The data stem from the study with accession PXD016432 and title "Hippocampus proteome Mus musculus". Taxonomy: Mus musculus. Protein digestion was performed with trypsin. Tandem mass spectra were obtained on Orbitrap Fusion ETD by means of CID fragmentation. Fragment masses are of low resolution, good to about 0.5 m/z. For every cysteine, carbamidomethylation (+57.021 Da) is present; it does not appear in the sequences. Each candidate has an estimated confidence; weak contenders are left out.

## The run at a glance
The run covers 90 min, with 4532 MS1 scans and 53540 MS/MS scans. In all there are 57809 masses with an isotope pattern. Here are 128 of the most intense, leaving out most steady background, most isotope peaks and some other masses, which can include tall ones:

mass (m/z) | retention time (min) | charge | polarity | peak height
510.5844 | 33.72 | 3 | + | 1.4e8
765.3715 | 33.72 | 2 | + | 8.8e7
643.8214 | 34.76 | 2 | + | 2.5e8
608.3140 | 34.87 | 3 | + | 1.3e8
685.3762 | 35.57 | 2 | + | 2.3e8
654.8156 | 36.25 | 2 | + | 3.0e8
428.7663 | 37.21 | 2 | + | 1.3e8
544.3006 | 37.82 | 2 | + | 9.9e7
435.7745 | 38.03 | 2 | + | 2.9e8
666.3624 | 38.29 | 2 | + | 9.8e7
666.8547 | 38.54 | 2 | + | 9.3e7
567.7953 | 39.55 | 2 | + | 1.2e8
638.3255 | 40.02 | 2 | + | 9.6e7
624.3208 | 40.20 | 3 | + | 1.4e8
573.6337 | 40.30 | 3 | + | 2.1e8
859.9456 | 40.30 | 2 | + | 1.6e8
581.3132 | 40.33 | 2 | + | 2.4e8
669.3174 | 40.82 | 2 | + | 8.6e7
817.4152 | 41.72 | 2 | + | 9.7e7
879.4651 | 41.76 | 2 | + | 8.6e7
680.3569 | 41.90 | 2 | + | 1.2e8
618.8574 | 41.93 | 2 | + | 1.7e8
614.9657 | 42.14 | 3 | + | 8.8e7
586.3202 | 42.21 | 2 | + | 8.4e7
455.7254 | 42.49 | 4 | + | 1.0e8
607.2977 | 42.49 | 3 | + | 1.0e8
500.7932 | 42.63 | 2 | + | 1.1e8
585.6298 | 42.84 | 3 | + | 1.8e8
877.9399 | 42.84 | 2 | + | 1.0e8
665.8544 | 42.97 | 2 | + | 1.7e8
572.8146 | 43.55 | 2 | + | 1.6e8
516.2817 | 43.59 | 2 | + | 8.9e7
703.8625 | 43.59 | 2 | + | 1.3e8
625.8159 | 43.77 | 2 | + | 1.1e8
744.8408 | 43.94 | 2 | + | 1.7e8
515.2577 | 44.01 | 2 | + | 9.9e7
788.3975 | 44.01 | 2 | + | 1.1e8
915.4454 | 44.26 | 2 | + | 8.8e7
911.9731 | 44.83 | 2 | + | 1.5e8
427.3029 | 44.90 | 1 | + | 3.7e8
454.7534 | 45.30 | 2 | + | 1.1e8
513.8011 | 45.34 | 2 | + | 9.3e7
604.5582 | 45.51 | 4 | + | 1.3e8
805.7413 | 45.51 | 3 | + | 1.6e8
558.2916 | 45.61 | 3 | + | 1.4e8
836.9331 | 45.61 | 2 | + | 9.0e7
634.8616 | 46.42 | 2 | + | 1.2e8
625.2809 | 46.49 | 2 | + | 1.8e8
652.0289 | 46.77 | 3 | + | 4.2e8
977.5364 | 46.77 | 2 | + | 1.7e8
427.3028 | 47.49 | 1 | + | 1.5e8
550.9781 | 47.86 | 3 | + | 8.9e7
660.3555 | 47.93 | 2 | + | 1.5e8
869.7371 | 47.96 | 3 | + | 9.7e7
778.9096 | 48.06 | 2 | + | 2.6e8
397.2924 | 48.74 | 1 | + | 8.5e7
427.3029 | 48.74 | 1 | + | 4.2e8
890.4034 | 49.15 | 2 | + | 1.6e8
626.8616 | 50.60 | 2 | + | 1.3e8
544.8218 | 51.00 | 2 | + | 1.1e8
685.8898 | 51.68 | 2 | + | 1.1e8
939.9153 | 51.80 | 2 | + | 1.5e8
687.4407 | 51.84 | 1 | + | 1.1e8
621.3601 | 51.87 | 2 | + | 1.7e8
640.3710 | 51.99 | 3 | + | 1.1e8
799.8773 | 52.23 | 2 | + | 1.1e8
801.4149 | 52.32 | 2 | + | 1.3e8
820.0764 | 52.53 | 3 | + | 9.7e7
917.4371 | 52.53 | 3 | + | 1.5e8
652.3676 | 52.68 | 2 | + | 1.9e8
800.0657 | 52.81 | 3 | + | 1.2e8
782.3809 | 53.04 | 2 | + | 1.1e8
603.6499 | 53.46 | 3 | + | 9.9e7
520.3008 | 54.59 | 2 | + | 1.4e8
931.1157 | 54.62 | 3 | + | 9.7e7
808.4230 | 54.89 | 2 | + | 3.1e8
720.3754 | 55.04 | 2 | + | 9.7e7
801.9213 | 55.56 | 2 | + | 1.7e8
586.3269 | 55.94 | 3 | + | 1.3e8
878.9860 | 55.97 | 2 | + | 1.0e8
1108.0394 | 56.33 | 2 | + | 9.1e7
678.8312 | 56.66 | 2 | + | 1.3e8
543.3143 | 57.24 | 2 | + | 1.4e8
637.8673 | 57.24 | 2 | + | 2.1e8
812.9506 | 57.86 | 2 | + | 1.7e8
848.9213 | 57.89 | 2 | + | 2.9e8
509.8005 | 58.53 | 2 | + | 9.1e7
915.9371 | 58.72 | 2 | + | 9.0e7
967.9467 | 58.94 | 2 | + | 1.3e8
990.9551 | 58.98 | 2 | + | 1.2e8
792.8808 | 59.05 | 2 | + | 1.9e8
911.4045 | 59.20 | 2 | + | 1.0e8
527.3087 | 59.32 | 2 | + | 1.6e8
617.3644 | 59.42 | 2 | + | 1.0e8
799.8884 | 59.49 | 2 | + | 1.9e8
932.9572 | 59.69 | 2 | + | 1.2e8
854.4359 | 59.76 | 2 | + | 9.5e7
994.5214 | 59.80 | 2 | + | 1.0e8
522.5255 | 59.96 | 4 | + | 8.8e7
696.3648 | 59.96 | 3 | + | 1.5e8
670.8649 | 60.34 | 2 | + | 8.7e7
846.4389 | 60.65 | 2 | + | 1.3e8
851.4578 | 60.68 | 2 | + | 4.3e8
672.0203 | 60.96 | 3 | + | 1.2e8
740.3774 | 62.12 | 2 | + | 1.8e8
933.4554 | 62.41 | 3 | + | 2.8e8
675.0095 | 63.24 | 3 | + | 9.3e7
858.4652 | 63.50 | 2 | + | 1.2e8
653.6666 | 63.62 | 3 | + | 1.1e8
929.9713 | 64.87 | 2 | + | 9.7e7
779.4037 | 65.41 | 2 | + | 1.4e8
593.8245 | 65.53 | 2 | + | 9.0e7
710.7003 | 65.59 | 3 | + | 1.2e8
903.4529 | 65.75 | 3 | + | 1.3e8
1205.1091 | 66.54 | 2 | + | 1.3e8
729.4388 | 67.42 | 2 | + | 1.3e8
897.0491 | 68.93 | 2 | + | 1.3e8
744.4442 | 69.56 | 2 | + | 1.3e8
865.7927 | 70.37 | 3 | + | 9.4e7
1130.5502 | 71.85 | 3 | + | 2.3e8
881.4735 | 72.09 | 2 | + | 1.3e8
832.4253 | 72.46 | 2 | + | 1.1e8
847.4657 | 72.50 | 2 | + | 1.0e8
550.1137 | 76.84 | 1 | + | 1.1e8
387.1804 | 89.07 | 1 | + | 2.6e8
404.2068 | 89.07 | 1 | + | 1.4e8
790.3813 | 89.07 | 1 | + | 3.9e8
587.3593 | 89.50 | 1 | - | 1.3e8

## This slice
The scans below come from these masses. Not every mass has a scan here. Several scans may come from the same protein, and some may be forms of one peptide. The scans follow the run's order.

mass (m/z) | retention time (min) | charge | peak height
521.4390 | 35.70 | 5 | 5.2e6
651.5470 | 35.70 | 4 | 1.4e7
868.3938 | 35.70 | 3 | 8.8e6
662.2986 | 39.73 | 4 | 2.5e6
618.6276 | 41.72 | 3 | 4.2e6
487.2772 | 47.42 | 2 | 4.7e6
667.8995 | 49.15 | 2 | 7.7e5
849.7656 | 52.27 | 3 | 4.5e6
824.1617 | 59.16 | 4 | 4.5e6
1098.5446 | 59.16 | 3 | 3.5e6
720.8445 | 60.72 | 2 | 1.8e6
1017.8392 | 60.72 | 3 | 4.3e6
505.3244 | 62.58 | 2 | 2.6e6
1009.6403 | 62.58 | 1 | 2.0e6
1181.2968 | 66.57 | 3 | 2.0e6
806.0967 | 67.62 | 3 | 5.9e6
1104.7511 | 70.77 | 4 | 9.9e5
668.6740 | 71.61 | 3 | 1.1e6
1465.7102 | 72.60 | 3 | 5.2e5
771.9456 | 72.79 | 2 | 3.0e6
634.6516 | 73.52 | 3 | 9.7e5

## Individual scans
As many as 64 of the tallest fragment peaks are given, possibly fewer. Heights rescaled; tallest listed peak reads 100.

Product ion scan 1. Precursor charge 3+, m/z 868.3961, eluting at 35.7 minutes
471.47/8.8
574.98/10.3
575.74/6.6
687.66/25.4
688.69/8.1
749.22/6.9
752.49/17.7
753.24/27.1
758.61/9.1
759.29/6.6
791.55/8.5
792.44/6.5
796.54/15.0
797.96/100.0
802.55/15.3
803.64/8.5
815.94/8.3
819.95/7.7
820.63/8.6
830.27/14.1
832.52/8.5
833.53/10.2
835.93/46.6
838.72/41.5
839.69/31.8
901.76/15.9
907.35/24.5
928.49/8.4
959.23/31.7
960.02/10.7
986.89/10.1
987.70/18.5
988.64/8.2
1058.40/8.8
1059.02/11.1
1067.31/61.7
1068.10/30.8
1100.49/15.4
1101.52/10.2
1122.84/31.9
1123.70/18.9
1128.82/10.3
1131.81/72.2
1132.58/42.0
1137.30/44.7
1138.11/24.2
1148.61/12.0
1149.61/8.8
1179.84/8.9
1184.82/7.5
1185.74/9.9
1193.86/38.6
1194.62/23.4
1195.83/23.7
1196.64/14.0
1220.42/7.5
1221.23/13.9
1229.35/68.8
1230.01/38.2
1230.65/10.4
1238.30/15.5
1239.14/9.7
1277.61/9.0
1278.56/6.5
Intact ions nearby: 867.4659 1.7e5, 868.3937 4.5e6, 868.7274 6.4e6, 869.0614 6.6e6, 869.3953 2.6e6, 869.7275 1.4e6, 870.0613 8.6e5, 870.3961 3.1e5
Assignment: VNKECCHGDLLECADDRAELAK
Posterior probability: 99%
From: Albumin (Alb, P07724)
Fragment ions: y10^2+ 574.98; y13^2+ 752.49; b19^3+ 758.61; y7 802.55; y7 isotope 803.64; b21^3+ 819.95; y15^2+ 838.72; b15^2+ 901.76; y16^2+ 907.35; b7 928.49; b16^2+ 959.23; y17^2+ 986.89; y18^2+ 1067.31; b9 1100.49; b9 isotope 1101.52; y19^2+ 1131.81; b19^2+ 1137.30; y10 1148.61; y10 isotope 1149.61; b20^2+ 1193.86; y20^2+ 1195.83; b21^2+ 1229.35; y11 1277.61; y11 isotope 1278.56

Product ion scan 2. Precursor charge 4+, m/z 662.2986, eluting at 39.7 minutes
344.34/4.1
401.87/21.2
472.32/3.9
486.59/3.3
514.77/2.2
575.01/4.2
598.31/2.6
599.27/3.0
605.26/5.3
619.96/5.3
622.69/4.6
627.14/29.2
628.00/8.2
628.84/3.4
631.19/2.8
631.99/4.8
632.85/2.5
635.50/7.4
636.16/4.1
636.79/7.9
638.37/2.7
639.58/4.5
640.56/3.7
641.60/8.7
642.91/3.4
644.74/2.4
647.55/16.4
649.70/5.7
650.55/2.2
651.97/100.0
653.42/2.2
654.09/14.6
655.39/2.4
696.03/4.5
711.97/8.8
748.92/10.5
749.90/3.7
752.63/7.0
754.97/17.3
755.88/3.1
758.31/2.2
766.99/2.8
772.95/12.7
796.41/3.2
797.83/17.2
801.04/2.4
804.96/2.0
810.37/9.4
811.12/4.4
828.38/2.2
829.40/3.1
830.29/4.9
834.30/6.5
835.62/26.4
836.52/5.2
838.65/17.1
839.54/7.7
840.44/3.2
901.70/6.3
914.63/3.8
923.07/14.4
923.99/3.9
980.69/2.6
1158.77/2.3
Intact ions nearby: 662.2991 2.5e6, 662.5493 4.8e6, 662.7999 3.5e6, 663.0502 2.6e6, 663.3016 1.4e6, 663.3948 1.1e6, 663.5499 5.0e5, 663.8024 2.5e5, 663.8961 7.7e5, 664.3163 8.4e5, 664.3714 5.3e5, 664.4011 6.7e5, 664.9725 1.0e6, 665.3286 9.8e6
Assignment: no confident match

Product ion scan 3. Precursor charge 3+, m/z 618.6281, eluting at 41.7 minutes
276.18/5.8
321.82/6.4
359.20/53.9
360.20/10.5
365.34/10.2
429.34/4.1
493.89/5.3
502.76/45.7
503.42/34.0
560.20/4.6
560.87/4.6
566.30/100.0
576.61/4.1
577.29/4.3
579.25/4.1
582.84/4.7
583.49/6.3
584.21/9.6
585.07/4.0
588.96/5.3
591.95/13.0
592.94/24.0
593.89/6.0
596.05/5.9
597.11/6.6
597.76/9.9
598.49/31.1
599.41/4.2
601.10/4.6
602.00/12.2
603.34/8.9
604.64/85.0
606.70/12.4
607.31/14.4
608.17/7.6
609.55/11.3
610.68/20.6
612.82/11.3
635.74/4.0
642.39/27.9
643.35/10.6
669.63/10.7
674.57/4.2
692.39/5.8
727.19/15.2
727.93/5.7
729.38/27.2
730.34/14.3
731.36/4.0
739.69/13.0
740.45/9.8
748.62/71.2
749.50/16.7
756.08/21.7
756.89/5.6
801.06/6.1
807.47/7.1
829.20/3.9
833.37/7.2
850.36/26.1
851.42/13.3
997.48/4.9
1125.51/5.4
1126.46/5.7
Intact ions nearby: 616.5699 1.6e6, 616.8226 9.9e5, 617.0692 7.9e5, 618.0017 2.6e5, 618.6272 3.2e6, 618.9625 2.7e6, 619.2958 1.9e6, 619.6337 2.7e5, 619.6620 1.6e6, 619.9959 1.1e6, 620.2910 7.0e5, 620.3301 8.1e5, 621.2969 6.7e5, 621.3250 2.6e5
Assignment: (carb)-DGKYDLDFKSPADPSR
Posterior probability: 70%
From: Gamma-enolase (Eno2, P17183), if the peptide is right
Fragment ions: y6^2+ 321.82; y3 359.20; y3 isotope 360.20; y7^2+ 365.34; y8^2+ 429.34; y9^2+ 502.76; y15^3+ 566.30; b10-H2O^2+ 597.76; b10^2+ 606.70; parent-H2O^3+ 612.82; y6 642.39; y6 isotope 643.35; y12^2+ 674.57; y7 729.38; y7 isotope 730.34; b13-H2O^2+ or b13-NH3^2+ 739.69; b13^2+ 748.62; y13^2+ 756.08; b7-NH3 833.37; b7 850.36; b7 isotope 851.42; b8 997.48; b9 1125.51

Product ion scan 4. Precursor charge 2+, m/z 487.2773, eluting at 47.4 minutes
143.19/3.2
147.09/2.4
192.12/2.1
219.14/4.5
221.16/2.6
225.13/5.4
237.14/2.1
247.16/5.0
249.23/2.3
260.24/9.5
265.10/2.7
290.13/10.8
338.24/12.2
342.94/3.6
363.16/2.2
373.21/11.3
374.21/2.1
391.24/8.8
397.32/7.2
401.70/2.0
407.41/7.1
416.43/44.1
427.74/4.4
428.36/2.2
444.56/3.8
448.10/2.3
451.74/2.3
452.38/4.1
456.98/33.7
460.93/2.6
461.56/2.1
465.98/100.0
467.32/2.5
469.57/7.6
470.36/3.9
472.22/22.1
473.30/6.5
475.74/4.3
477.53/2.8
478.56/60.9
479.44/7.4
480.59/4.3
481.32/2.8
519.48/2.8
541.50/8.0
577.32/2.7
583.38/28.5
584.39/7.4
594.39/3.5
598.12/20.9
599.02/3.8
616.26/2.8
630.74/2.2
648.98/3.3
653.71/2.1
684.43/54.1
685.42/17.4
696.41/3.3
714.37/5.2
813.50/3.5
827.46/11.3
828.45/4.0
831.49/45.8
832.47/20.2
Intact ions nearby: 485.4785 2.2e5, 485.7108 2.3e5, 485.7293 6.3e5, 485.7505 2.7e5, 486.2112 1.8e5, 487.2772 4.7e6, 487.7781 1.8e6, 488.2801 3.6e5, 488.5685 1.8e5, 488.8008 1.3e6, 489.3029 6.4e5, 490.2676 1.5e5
Assignment: (carb)-VFTVSHIK
Posterior probability: 85%
From: Synaptic vesicle glycoprotein 2B (Sv2b, Q8BG39)
Fragment ions: b1 143.19; y1 147.09; y2 260.24; b2 290.13; a3 363.16; b3-H2O 373.21; b3 391.24; y3 397.32; y7^2+ 416.43; y4-NH3 467.32; b4-H2O 472.22; b4-H2O isotope 473.30; parent-H2O^2+ 478.56; b5 577.32; y5 583.38; y5 isotope 584.39; y6 684.43; y6 isotope 685.42; b6-H2O 696.41; b6 714.37; y7-H2O 813.50; b7 827.46; b7 isotope 828.45; y7 831.49; y7 isotope 832.47

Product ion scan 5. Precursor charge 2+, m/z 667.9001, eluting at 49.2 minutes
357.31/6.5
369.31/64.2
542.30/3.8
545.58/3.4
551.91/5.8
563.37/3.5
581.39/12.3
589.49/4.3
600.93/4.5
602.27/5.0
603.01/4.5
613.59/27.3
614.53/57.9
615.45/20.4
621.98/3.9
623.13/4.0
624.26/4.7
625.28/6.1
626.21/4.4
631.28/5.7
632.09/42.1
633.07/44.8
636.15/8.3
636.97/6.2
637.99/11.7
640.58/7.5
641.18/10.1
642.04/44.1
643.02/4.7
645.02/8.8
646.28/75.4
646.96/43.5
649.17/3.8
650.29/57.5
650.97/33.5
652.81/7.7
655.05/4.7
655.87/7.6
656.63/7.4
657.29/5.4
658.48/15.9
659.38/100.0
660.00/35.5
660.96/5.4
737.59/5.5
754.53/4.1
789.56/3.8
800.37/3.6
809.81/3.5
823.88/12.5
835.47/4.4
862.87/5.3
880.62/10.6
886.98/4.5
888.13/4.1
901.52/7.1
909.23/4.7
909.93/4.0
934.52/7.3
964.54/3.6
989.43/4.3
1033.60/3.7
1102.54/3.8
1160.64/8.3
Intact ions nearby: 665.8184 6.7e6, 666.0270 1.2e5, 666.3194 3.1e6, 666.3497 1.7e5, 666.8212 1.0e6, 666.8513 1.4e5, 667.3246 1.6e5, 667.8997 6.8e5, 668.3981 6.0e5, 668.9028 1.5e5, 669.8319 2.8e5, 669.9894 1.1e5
Assignment: (carb)-LQVVDRPLPVR
Posterior probability: 80%
From: Fatty acid synthase (Fasn, P19096), if the peptide is right
Fragment ions: y6^2+ 369.31; y5 581.39; parent-H2O^2+ 659.38; b6 754.53; y7-NH3 835.47; y8-NH3 934.52; b8 964.54; b10 1160.64

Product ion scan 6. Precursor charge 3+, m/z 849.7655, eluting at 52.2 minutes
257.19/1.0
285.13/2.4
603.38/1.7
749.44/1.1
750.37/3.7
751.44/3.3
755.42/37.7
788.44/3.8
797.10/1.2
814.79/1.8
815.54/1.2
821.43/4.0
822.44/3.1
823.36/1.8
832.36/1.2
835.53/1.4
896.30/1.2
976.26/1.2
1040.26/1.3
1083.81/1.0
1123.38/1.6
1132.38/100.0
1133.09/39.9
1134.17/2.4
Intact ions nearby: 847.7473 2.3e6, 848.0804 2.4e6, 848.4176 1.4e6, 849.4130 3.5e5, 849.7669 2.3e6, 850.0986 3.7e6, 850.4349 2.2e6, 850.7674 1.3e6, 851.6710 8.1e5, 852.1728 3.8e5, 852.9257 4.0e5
Assignment: (carb)-AAVPSGASTGIYEALELRDGDKQR
Posterior probability: 35%
From: Gamma-enolase (Eno2, P17183), if the peptide is right
Fragment ions: y21^3+ 755.42; y21^2+ 1132.38

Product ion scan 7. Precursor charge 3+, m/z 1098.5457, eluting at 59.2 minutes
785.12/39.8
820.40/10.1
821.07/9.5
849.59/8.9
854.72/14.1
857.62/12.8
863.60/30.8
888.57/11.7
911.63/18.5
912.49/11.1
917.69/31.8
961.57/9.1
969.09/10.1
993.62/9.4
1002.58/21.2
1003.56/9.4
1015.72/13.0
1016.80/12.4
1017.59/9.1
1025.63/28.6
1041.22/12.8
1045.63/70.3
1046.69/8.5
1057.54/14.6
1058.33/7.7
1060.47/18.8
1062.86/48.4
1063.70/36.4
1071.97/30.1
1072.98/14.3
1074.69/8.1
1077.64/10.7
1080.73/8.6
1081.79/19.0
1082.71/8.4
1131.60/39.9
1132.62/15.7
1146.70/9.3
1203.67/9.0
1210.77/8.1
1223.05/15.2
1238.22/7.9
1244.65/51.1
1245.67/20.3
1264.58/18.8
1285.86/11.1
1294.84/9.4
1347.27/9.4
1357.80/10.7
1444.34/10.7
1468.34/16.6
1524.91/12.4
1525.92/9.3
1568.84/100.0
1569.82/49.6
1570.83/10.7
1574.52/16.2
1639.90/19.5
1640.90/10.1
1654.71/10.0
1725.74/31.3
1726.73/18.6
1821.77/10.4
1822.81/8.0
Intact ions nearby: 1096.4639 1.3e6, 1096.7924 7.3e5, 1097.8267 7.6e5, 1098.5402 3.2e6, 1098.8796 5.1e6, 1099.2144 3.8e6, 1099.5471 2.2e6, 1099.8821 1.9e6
Assignment: DKYGKDATNVGDEGGFAPNILENSEALELVK
Posterior probability: 99%
From: Gamma-enolase (Eno2, P17183)
Fragment ions: y14^2+ 785.12; y15^2+ 820.40; b17^2+ 863.60; y8 888.57; b19^2+ 969.09; y9 1002.58; y9 isotope 1003.56; y19^2+ 1015.72; b20^2+ 1025.63; y30^3+ 1060.47; y10 1131.60; y10 isotope 1132.62; b22^2+ 1146.70; b23^2+ 1203.67; b24-H2O^2+ 1238.22; y11 1244.65; y11 isotope 1245.67; b12 1264.58; b26^2+ 1347.27; y12 1357.80; y28^2+ 1444.34; b28^2+ 1468.34; b29^2+ 1524.91; y14 1568.84; y14 isotope 1569.82; b30^2+ 1574.52; y15 1639.90; y15 isotope 1640.90; b16 1654.71; b17 1725.74; b17 isotope 1726.73

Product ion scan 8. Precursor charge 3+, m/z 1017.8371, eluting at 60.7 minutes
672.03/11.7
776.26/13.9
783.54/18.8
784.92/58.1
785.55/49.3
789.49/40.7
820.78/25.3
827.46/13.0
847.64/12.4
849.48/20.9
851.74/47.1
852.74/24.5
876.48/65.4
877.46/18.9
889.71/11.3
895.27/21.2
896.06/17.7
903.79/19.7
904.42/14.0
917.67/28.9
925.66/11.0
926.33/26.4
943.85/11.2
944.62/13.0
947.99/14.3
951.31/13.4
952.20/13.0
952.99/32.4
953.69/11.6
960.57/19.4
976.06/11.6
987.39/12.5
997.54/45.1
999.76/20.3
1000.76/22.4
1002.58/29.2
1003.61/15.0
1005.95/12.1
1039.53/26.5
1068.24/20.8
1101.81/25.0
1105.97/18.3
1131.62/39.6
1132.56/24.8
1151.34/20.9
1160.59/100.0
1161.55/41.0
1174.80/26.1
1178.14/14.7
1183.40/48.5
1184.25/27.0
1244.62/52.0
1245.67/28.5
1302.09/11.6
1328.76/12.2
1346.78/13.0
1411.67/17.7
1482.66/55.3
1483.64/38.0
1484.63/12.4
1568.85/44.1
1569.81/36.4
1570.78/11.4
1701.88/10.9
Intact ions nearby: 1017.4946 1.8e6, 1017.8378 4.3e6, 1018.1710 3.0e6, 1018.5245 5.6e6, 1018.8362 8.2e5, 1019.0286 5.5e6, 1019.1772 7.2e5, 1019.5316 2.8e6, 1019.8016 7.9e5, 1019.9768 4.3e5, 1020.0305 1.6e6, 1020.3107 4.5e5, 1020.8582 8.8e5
Assignment: YGKDATNVGDEGGFAPNILENSEALELVK with an M+1 precursor
Posterior probability: 85%
From: Gamma-enolase (Eno2, P17183)
Fragment ions: y14^2+ 784.92; y15^2+ 820.78; b17^2+ 847.64; b8 849.48; b18^2+ 903.79; y18^2+ 951.31; b19^2+ 960.57; y9 1002.58; y9 isotope 1003.61; y21^2+ 1101.81; y10 1131.62; y10 isotope 1132.56; y22^2+ 1151.34; y11 1244.62; y11 isotope 1245.67; b26^2+ 1346.78; b14 1411.67; b15 1482.66; b15 isotope 1483.64; y14 1568.85; y14 isotope 1569.81

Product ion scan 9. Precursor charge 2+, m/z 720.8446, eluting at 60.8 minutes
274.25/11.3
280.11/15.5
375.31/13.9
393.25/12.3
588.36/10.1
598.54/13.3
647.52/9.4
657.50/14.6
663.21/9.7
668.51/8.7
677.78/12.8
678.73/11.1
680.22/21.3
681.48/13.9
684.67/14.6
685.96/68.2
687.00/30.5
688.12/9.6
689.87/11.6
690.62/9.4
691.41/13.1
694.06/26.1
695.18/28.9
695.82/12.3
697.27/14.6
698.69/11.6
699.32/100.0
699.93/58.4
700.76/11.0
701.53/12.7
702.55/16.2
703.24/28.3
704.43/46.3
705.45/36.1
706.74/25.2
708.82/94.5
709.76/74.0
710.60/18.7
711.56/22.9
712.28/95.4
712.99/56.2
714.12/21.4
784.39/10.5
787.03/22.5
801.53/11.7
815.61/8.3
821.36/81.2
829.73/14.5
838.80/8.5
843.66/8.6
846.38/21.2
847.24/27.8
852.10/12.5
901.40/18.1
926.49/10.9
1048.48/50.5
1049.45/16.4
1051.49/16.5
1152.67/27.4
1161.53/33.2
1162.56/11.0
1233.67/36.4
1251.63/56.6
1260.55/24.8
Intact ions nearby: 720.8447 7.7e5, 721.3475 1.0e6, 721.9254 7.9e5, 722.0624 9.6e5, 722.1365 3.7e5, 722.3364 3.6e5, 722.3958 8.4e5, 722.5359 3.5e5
Assignment: (carb)-HVLFEDTFFDK
Posterior probability: 35%
From: Synaptic vesicle glycoprotein 2B (Sv2b, Q8BG39), if the peptide is right
Fragment ions: b2 280.11; b3-H2O 375.31; b3 393.25; y5 657.50; parent-H2O^2+ 712.28; b6 784.39; y7 901.40; y8 1048.48; y8 isotope 1049.45; y9 1161.53; y9 isotope 1162.56; y10 1260.55

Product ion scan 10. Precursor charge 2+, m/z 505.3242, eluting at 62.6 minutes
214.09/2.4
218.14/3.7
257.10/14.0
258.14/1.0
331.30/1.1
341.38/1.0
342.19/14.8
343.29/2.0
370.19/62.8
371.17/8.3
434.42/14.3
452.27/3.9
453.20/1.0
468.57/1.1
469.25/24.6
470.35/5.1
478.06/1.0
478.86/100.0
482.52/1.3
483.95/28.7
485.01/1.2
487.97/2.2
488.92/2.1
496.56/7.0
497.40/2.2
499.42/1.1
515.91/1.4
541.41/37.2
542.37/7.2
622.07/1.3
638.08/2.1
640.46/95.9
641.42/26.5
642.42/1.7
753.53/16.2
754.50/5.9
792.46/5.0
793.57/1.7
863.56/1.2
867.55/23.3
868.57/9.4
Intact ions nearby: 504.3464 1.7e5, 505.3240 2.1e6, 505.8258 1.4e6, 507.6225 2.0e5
Assignment: (carb)-VNIVPLIAK
Posterior probability: 90%
From: Septin-5 (Septin5, Q9Z2Q6) (or a close relative)
Fragment ions: y2 218.14; b2 257.10; a3 342.19; b3 370.19; b3 isotope 371.17; y8^2+ 434.42; b4-NH3 452.27; b4-NH3 isotope 453.20; b4 469.25; b4 isotope 470.35; y5 541.41; y5 isotope 542.37; y6 640.46; y6 isotope 641.42; y7 753.53; y7 isotope 754.50; b7 792.46; b7 isotope 793.57; b8 863.56; y8 867.55; y8 isotope 868.57

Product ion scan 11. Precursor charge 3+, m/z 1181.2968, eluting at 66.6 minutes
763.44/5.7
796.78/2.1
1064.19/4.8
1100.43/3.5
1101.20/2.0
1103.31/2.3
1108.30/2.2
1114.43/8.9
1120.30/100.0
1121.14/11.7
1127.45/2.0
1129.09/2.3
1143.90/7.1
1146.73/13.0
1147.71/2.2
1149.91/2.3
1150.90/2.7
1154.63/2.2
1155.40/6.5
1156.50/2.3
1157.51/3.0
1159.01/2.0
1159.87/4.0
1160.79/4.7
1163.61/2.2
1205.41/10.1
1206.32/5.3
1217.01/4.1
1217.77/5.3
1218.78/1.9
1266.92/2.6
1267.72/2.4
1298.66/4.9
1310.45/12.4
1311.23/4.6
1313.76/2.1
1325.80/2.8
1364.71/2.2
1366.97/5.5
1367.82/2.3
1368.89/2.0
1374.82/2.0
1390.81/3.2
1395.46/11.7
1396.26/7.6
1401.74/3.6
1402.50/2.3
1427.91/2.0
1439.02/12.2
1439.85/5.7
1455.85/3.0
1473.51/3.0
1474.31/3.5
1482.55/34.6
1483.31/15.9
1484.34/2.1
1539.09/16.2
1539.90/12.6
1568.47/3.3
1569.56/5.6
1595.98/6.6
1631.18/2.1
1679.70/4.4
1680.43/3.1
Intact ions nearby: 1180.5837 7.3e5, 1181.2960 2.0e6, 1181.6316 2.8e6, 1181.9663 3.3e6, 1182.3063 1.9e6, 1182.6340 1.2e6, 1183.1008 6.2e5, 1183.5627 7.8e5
Assignment: IAPALISSGISVVEQEKLDNLMLELDGTENKSK
Posterior probability: 99%
From: Gamma-enolase (Eno2, P17183)
Fragment ions: y7 763.44; y10 or y31^3+ 1120.30; y23^2+ 1310.45; y12 1364.71; y25^2+ 1395.46; y26^2+ 1439.02; y27^2+ 1482.55; y28^2+ 1539.09

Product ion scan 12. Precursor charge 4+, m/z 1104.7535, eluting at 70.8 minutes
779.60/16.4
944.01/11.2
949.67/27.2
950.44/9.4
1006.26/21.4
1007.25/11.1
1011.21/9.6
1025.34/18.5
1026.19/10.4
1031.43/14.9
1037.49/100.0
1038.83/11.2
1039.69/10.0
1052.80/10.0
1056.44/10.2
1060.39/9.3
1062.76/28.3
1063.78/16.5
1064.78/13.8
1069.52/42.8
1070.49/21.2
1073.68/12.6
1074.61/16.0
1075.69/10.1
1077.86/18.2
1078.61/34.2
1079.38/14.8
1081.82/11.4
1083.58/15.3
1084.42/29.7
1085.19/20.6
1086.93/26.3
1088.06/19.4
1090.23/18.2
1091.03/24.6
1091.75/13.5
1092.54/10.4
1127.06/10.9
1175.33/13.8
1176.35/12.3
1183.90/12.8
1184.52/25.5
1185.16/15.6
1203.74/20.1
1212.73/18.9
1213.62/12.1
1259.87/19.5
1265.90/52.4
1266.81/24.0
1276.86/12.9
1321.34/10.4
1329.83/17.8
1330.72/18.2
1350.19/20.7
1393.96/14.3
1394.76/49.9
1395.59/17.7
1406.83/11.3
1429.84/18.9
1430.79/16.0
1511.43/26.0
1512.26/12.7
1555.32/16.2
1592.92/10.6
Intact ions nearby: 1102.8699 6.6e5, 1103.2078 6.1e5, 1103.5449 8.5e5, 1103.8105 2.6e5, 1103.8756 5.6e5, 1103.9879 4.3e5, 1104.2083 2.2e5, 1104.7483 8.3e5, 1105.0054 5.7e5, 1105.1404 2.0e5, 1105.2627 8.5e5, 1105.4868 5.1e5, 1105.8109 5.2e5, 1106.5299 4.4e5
Assignment: HPYFYAPELLYYAEQYNEILTQCCAEADKESCLTPK with an M+1 precursor
Posterior probability: 30%
Other possibilities: HPYFYAPELLYYAEQ(deam)YNEILTQCCAEADKESCLTPK - 20%; HPYFYAPELLYYAEQYN(deam)EILTQCCAEADKESCLTPK - 15%; HPYFYAPELLYYAEQYNEILTQ(deam)CCAEADKESCLTPK - 5%
From: Albumin (Alb, P07724), if the peptide is right
Fragment ions (first sequence): b12^2+ or b6 779.60; y18^2+ 1062.76; y19^2+ 1127.06; b20^2+ 1259.87; y21^2+ 1265.90; y22^2+ 1329.83; y24^2+ 1429.84; y25^2+ 1511.43; y26^2+ 1592.92

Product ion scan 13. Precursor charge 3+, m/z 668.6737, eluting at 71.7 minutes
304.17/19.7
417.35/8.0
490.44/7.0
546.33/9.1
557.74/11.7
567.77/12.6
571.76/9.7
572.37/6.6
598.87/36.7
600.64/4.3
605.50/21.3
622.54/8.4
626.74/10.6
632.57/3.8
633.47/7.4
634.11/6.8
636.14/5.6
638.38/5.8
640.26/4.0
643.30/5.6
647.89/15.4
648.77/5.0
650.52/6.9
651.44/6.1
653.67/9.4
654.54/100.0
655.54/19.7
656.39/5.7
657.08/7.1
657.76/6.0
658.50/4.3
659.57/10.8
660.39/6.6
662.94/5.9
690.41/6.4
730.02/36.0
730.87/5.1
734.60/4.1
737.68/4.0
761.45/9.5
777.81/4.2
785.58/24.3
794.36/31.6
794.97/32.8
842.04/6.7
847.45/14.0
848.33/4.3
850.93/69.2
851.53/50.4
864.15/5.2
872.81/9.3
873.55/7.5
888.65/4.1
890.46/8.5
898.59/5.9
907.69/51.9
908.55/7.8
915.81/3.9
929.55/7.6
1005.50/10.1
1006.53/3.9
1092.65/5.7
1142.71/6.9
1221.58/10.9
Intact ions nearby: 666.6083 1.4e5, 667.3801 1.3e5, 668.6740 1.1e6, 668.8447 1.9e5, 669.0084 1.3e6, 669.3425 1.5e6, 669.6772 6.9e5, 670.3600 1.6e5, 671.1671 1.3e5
Assignment: (carb)-FLLEMGKHDEAWMILK
Posterior probability: 80%
From: Synaptic vesicle glycoprotein 2B (Sv2b, Q8BG39), if the peptide is right
Fragment ions: b2 304.17; b3 417.35; b4 546.33; b9^2+ 557.74; y14^3+ 567.77; y9^2+ 571.76; y15^3+ 605.50; b10^2+ 622.54; y10-H2O^2+ 626.74; y10^2+ 636.14; b11^2+ 657.76; y5 690.41; y12^2+ 730.02; y6 761.45; y13-H2O^2+ 785.58; y13^2+ 794.36; y14^2+ 850.93; b14^2+ 872.81; y7 890.46; y15^2+ 907.69; b15^2+ 929.55; y8 1005.50; y8 isotope 1006.53; y9 1142.71

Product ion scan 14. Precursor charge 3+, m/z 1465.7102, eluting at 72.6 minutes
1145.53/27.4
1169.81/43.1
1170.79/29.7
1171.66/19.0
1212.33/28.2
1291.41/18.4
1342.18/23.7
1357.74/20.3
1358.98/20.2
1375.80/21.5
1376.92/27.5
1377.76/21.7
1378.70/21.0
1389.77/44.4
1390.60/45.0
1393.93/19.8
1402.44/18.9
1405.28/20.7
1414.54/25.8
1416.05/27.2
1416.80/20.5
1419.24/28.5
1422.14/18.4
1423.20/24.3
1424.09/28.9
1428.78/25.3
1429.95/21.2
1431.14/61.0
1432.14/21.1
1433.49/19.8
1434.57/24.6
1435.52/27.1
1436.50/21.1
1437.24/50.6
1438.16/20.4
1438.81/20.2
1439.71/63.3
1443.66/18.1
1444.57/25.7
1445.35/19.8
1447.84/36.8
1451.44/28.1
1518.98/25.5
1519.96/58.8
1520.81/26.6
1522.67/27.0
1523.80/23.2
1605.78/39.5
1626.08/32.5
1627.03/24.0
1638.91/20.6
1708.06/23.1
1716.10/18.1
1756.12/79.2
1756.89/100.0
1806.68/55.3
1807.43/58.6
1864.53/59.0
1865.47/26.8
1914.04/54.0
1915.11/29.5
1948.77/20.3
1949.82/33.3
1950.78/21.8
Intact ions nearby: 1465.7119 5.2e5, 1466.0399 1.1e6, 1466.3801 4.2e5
Assignment: LKLTIVDTPGFGDAVN(deam)NSECWKPITDYVDQQFEQYFR
Posterior probability: 45%
Other possibilities: LKLTIVDTPGFGDAVNN(deam)SECWKPITDYVDQQFEQYFR - 40%
From: Septin-5 (Septin5, Q9Z2Q6)
Fragment ions (first sequence): y8 1145.53; b31^3+ 1169.81; y18^2+ 1212.33; b13 1357.74; b14 1428.78; b14 isotope 1429.95; y22^2+ 1434.57; b26^2+ 1437.24; b27^2+ 1518.98; y24^2+ 1519.96; y11 1522.67; y11 isotope 1523.80; y26^2+ 1605.78; b29^2+ 1626.08; y28^2+ 1708.06; y29^2+ 1756.12; b17 1756.89; y30^2+ 1806.68; y31^2+ 1864.53; y32^2+ 1914.04; y15 1948.77

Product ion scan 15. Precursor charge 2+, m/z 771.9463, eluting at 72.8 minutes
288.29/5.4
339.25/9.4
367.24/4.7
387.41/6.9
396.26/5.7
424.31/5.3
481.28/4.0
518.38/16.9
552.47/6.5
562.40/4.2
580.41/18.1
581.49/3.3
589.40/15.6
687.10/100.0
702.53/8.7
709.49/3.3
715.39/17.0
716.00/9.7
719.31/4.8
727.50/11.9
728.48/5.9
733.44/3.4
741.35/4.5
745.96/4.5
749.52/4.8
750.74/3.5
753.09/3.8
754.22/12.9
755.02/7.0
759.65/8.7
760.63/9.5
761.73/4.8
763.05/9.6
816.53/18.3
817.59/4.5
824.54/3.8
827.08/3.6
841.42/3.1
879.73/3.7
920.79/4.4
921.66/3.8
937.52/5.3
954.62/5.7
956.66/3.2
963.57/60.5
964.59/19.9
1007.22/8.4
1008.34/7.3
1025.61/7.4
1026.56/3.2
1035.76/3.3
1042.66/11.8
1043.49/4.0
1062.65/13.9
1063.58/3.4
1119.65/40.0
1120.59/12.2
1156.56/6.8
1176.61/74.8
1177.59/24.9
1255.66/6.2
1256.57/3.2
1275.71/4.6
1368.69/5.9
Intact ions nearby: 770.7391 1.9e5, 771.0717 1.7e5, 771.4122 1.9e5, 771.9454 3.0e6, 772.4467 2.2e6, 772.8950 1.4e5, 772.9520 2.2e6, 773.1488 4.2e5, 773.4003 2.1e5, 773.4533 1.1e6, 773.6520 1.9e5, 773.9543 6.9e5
Assignment: LGPVGGVFNLAMVLR
Posterior probability: 99%
From: Fatty acid synthase (Fasn, P19096)
Fragment ions: y2 288.29; a4 339.25; b4 367.24; y3 387.41; a5 396.26; b5 424.31; b6 481.28; y4 518.38; b7-H2O 562.40; b7 580.41; b7 isotope 581.49; y5 589.40; y13^2+ 687.10; y6 702.53; b8-H2O 709.49; y14^2+ 715.39; b8 727.50; b8 isotope 728.48; parent-H2O^2+ 763.05; y7 816.53; y7 isotope 817.59; b9-NH3 824.54; b9 841.42; b10-NH3 937.52; b10 954.62; y8 963.57; y8 isotope 964.59; b11 1025.61; b11 isotope 1026.56; y9 1062.65; y9 isotope 1063.58; y10 1119.65; y10 isotope 1120.59; b12 1156.56; y11 1176.61; y11 isotope 1177.59; b13 1255.66; b13 isotope 1256.57; y12 1275.71; b14 1368.69

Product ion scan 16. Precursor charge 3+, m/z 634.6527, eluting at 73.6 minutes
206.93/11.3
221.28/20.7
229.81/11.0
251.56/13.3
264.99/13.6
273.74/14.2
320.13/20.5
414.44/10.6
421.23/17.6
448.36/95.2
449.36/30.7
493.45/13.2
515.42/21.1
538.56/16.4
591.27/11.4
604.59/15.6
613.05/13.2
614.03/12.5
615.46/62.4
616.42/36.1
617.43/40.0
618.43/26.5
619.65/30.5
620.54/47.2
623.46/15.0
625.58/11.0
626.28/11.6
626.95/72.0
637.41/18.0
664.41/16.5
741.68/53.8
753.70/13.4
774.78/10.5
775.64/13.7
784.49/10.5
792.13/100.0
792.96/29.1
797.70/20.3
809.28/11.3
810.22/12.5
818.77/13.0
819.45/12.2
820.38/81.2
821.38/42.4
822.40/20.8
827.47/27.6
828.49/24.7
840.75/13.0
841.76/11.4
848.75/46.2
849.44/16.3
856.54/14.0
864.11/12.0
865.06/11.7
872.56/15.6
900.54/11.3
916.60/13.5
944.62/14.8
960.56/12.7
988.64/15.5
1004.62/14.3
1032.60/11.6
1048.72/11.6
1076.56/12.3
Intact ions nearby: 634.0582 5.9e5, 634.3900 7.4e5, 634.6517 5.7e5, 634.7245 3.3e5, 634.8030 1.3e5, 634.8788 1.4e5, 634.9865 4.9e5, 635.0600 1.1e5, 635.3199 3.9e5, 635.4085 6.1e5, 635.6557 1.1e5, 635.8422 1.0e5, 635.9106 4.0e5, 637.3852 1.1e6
Assignment: (carb)-YITGDQLGALYQDFVR
Posterior probability: 30%
From: Gamma-enolase (Eno2, P17183), if the peptide is right
Fragment ions: b2 320.13; y6^2+ 414.44; y3 or b3 421.23; b10^2+ 538.56; y10^2+ 591.27; b11^2+ 619.65; y5 664.41; y13^2+ or b13^2+ 741.68; y14^2+ 792.13; y6 827.47; y15^2+ 848.75

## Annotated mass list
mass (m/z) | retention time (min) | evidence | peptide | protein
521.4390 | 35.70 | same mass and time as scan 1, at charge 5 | VNKECCHGDLLECADDRAELAK | Alb
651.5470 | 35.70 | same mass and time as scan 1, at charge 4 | VNKECCHGDLLECADDRAELAK | Alb
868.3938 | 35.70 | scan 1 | VNKECCHGDLLECADDRAELAK | Alb
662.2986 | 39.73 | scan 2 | not assigned | -
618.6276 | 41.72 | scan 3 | (carb)-DGKYDLDFKSPADPSR (uncertain) | Eno2, if the peptide is right
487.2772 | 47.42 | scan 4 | (carb)-VFTVSHIK | Sv2b
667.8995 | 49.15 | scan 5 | (carb)-LQVVDRPLPVR (uncertain) | Fasn, if the peptide is right
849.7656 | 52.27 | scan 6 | (carb)-AAVPSGASTGIYEALELRDGDKQR (only a guess) | Eno2, if the peptide is right
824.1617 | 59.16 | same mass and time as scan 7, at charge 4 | DKYGKDATNVGDEGGFAPNILENSEALELVK | Eno2
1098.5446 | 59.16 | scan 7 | DKYGKDATNVGDEGGFAPNILENSEALELVK | Eno2
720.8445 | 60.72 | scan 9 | (carb)-HVLFEDTFFDK (only a guess) | Sv2b, if the peptide is right
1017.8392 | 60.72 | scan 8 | YGKDATNVGDEGGFAPNILENSEALELVK with an M+1 precursor | Eno2
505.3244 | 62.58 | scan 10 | (carb)-VNIVPLIAK | Septin5 (or a close relative)
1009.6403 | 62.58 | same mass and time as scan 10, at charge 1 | (carb)-VNIVPLIAK | Septin5 (or a close relative)
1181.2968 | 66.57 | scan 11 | IAPALISSGISVVEQEKLDNLMLELDGTENKSK | Eno2
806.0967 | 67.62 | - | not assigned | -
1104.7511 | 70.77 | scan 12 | HPYFYAPELLYYAEQYNEILTQCCAEADKESCLTPK with an M+1 precursor (only a guess) | Alb, if the peptide is right
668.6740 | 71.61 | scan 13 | (carb)-FLLEMGKHDEAWMILK (uncertain) | Sv2b, if the peptide is right
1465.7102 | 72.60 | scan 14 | LKLTIVDTPGFGDAVN(deam)NSECWKPITDYVDQQFEQYFR (site uncertain) | Septin5
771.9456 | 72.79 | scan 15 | LGPVGGVFNLAMVLR | Fasn
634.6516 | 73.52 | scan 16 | (carb)-YITGDQLGALYQDFVR (only a guess) | Eno2, if the peptide is right

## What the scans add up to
- Scans 7, 8 and 11: 3 peptides of Gamma-enolase (Eno2, P17183). These scans cover residues 73-105 and 198-228 of its 434 residues. Scans 3, 6 and 16 may belong here too.
- Scans 10 and 14: 2 peptides of Septin-5 (Septin5, Q9Z2Q6). These scans cover residues 102-138 and 182-190 of its 369 residues. 1 of the peptides could also come from a close relative.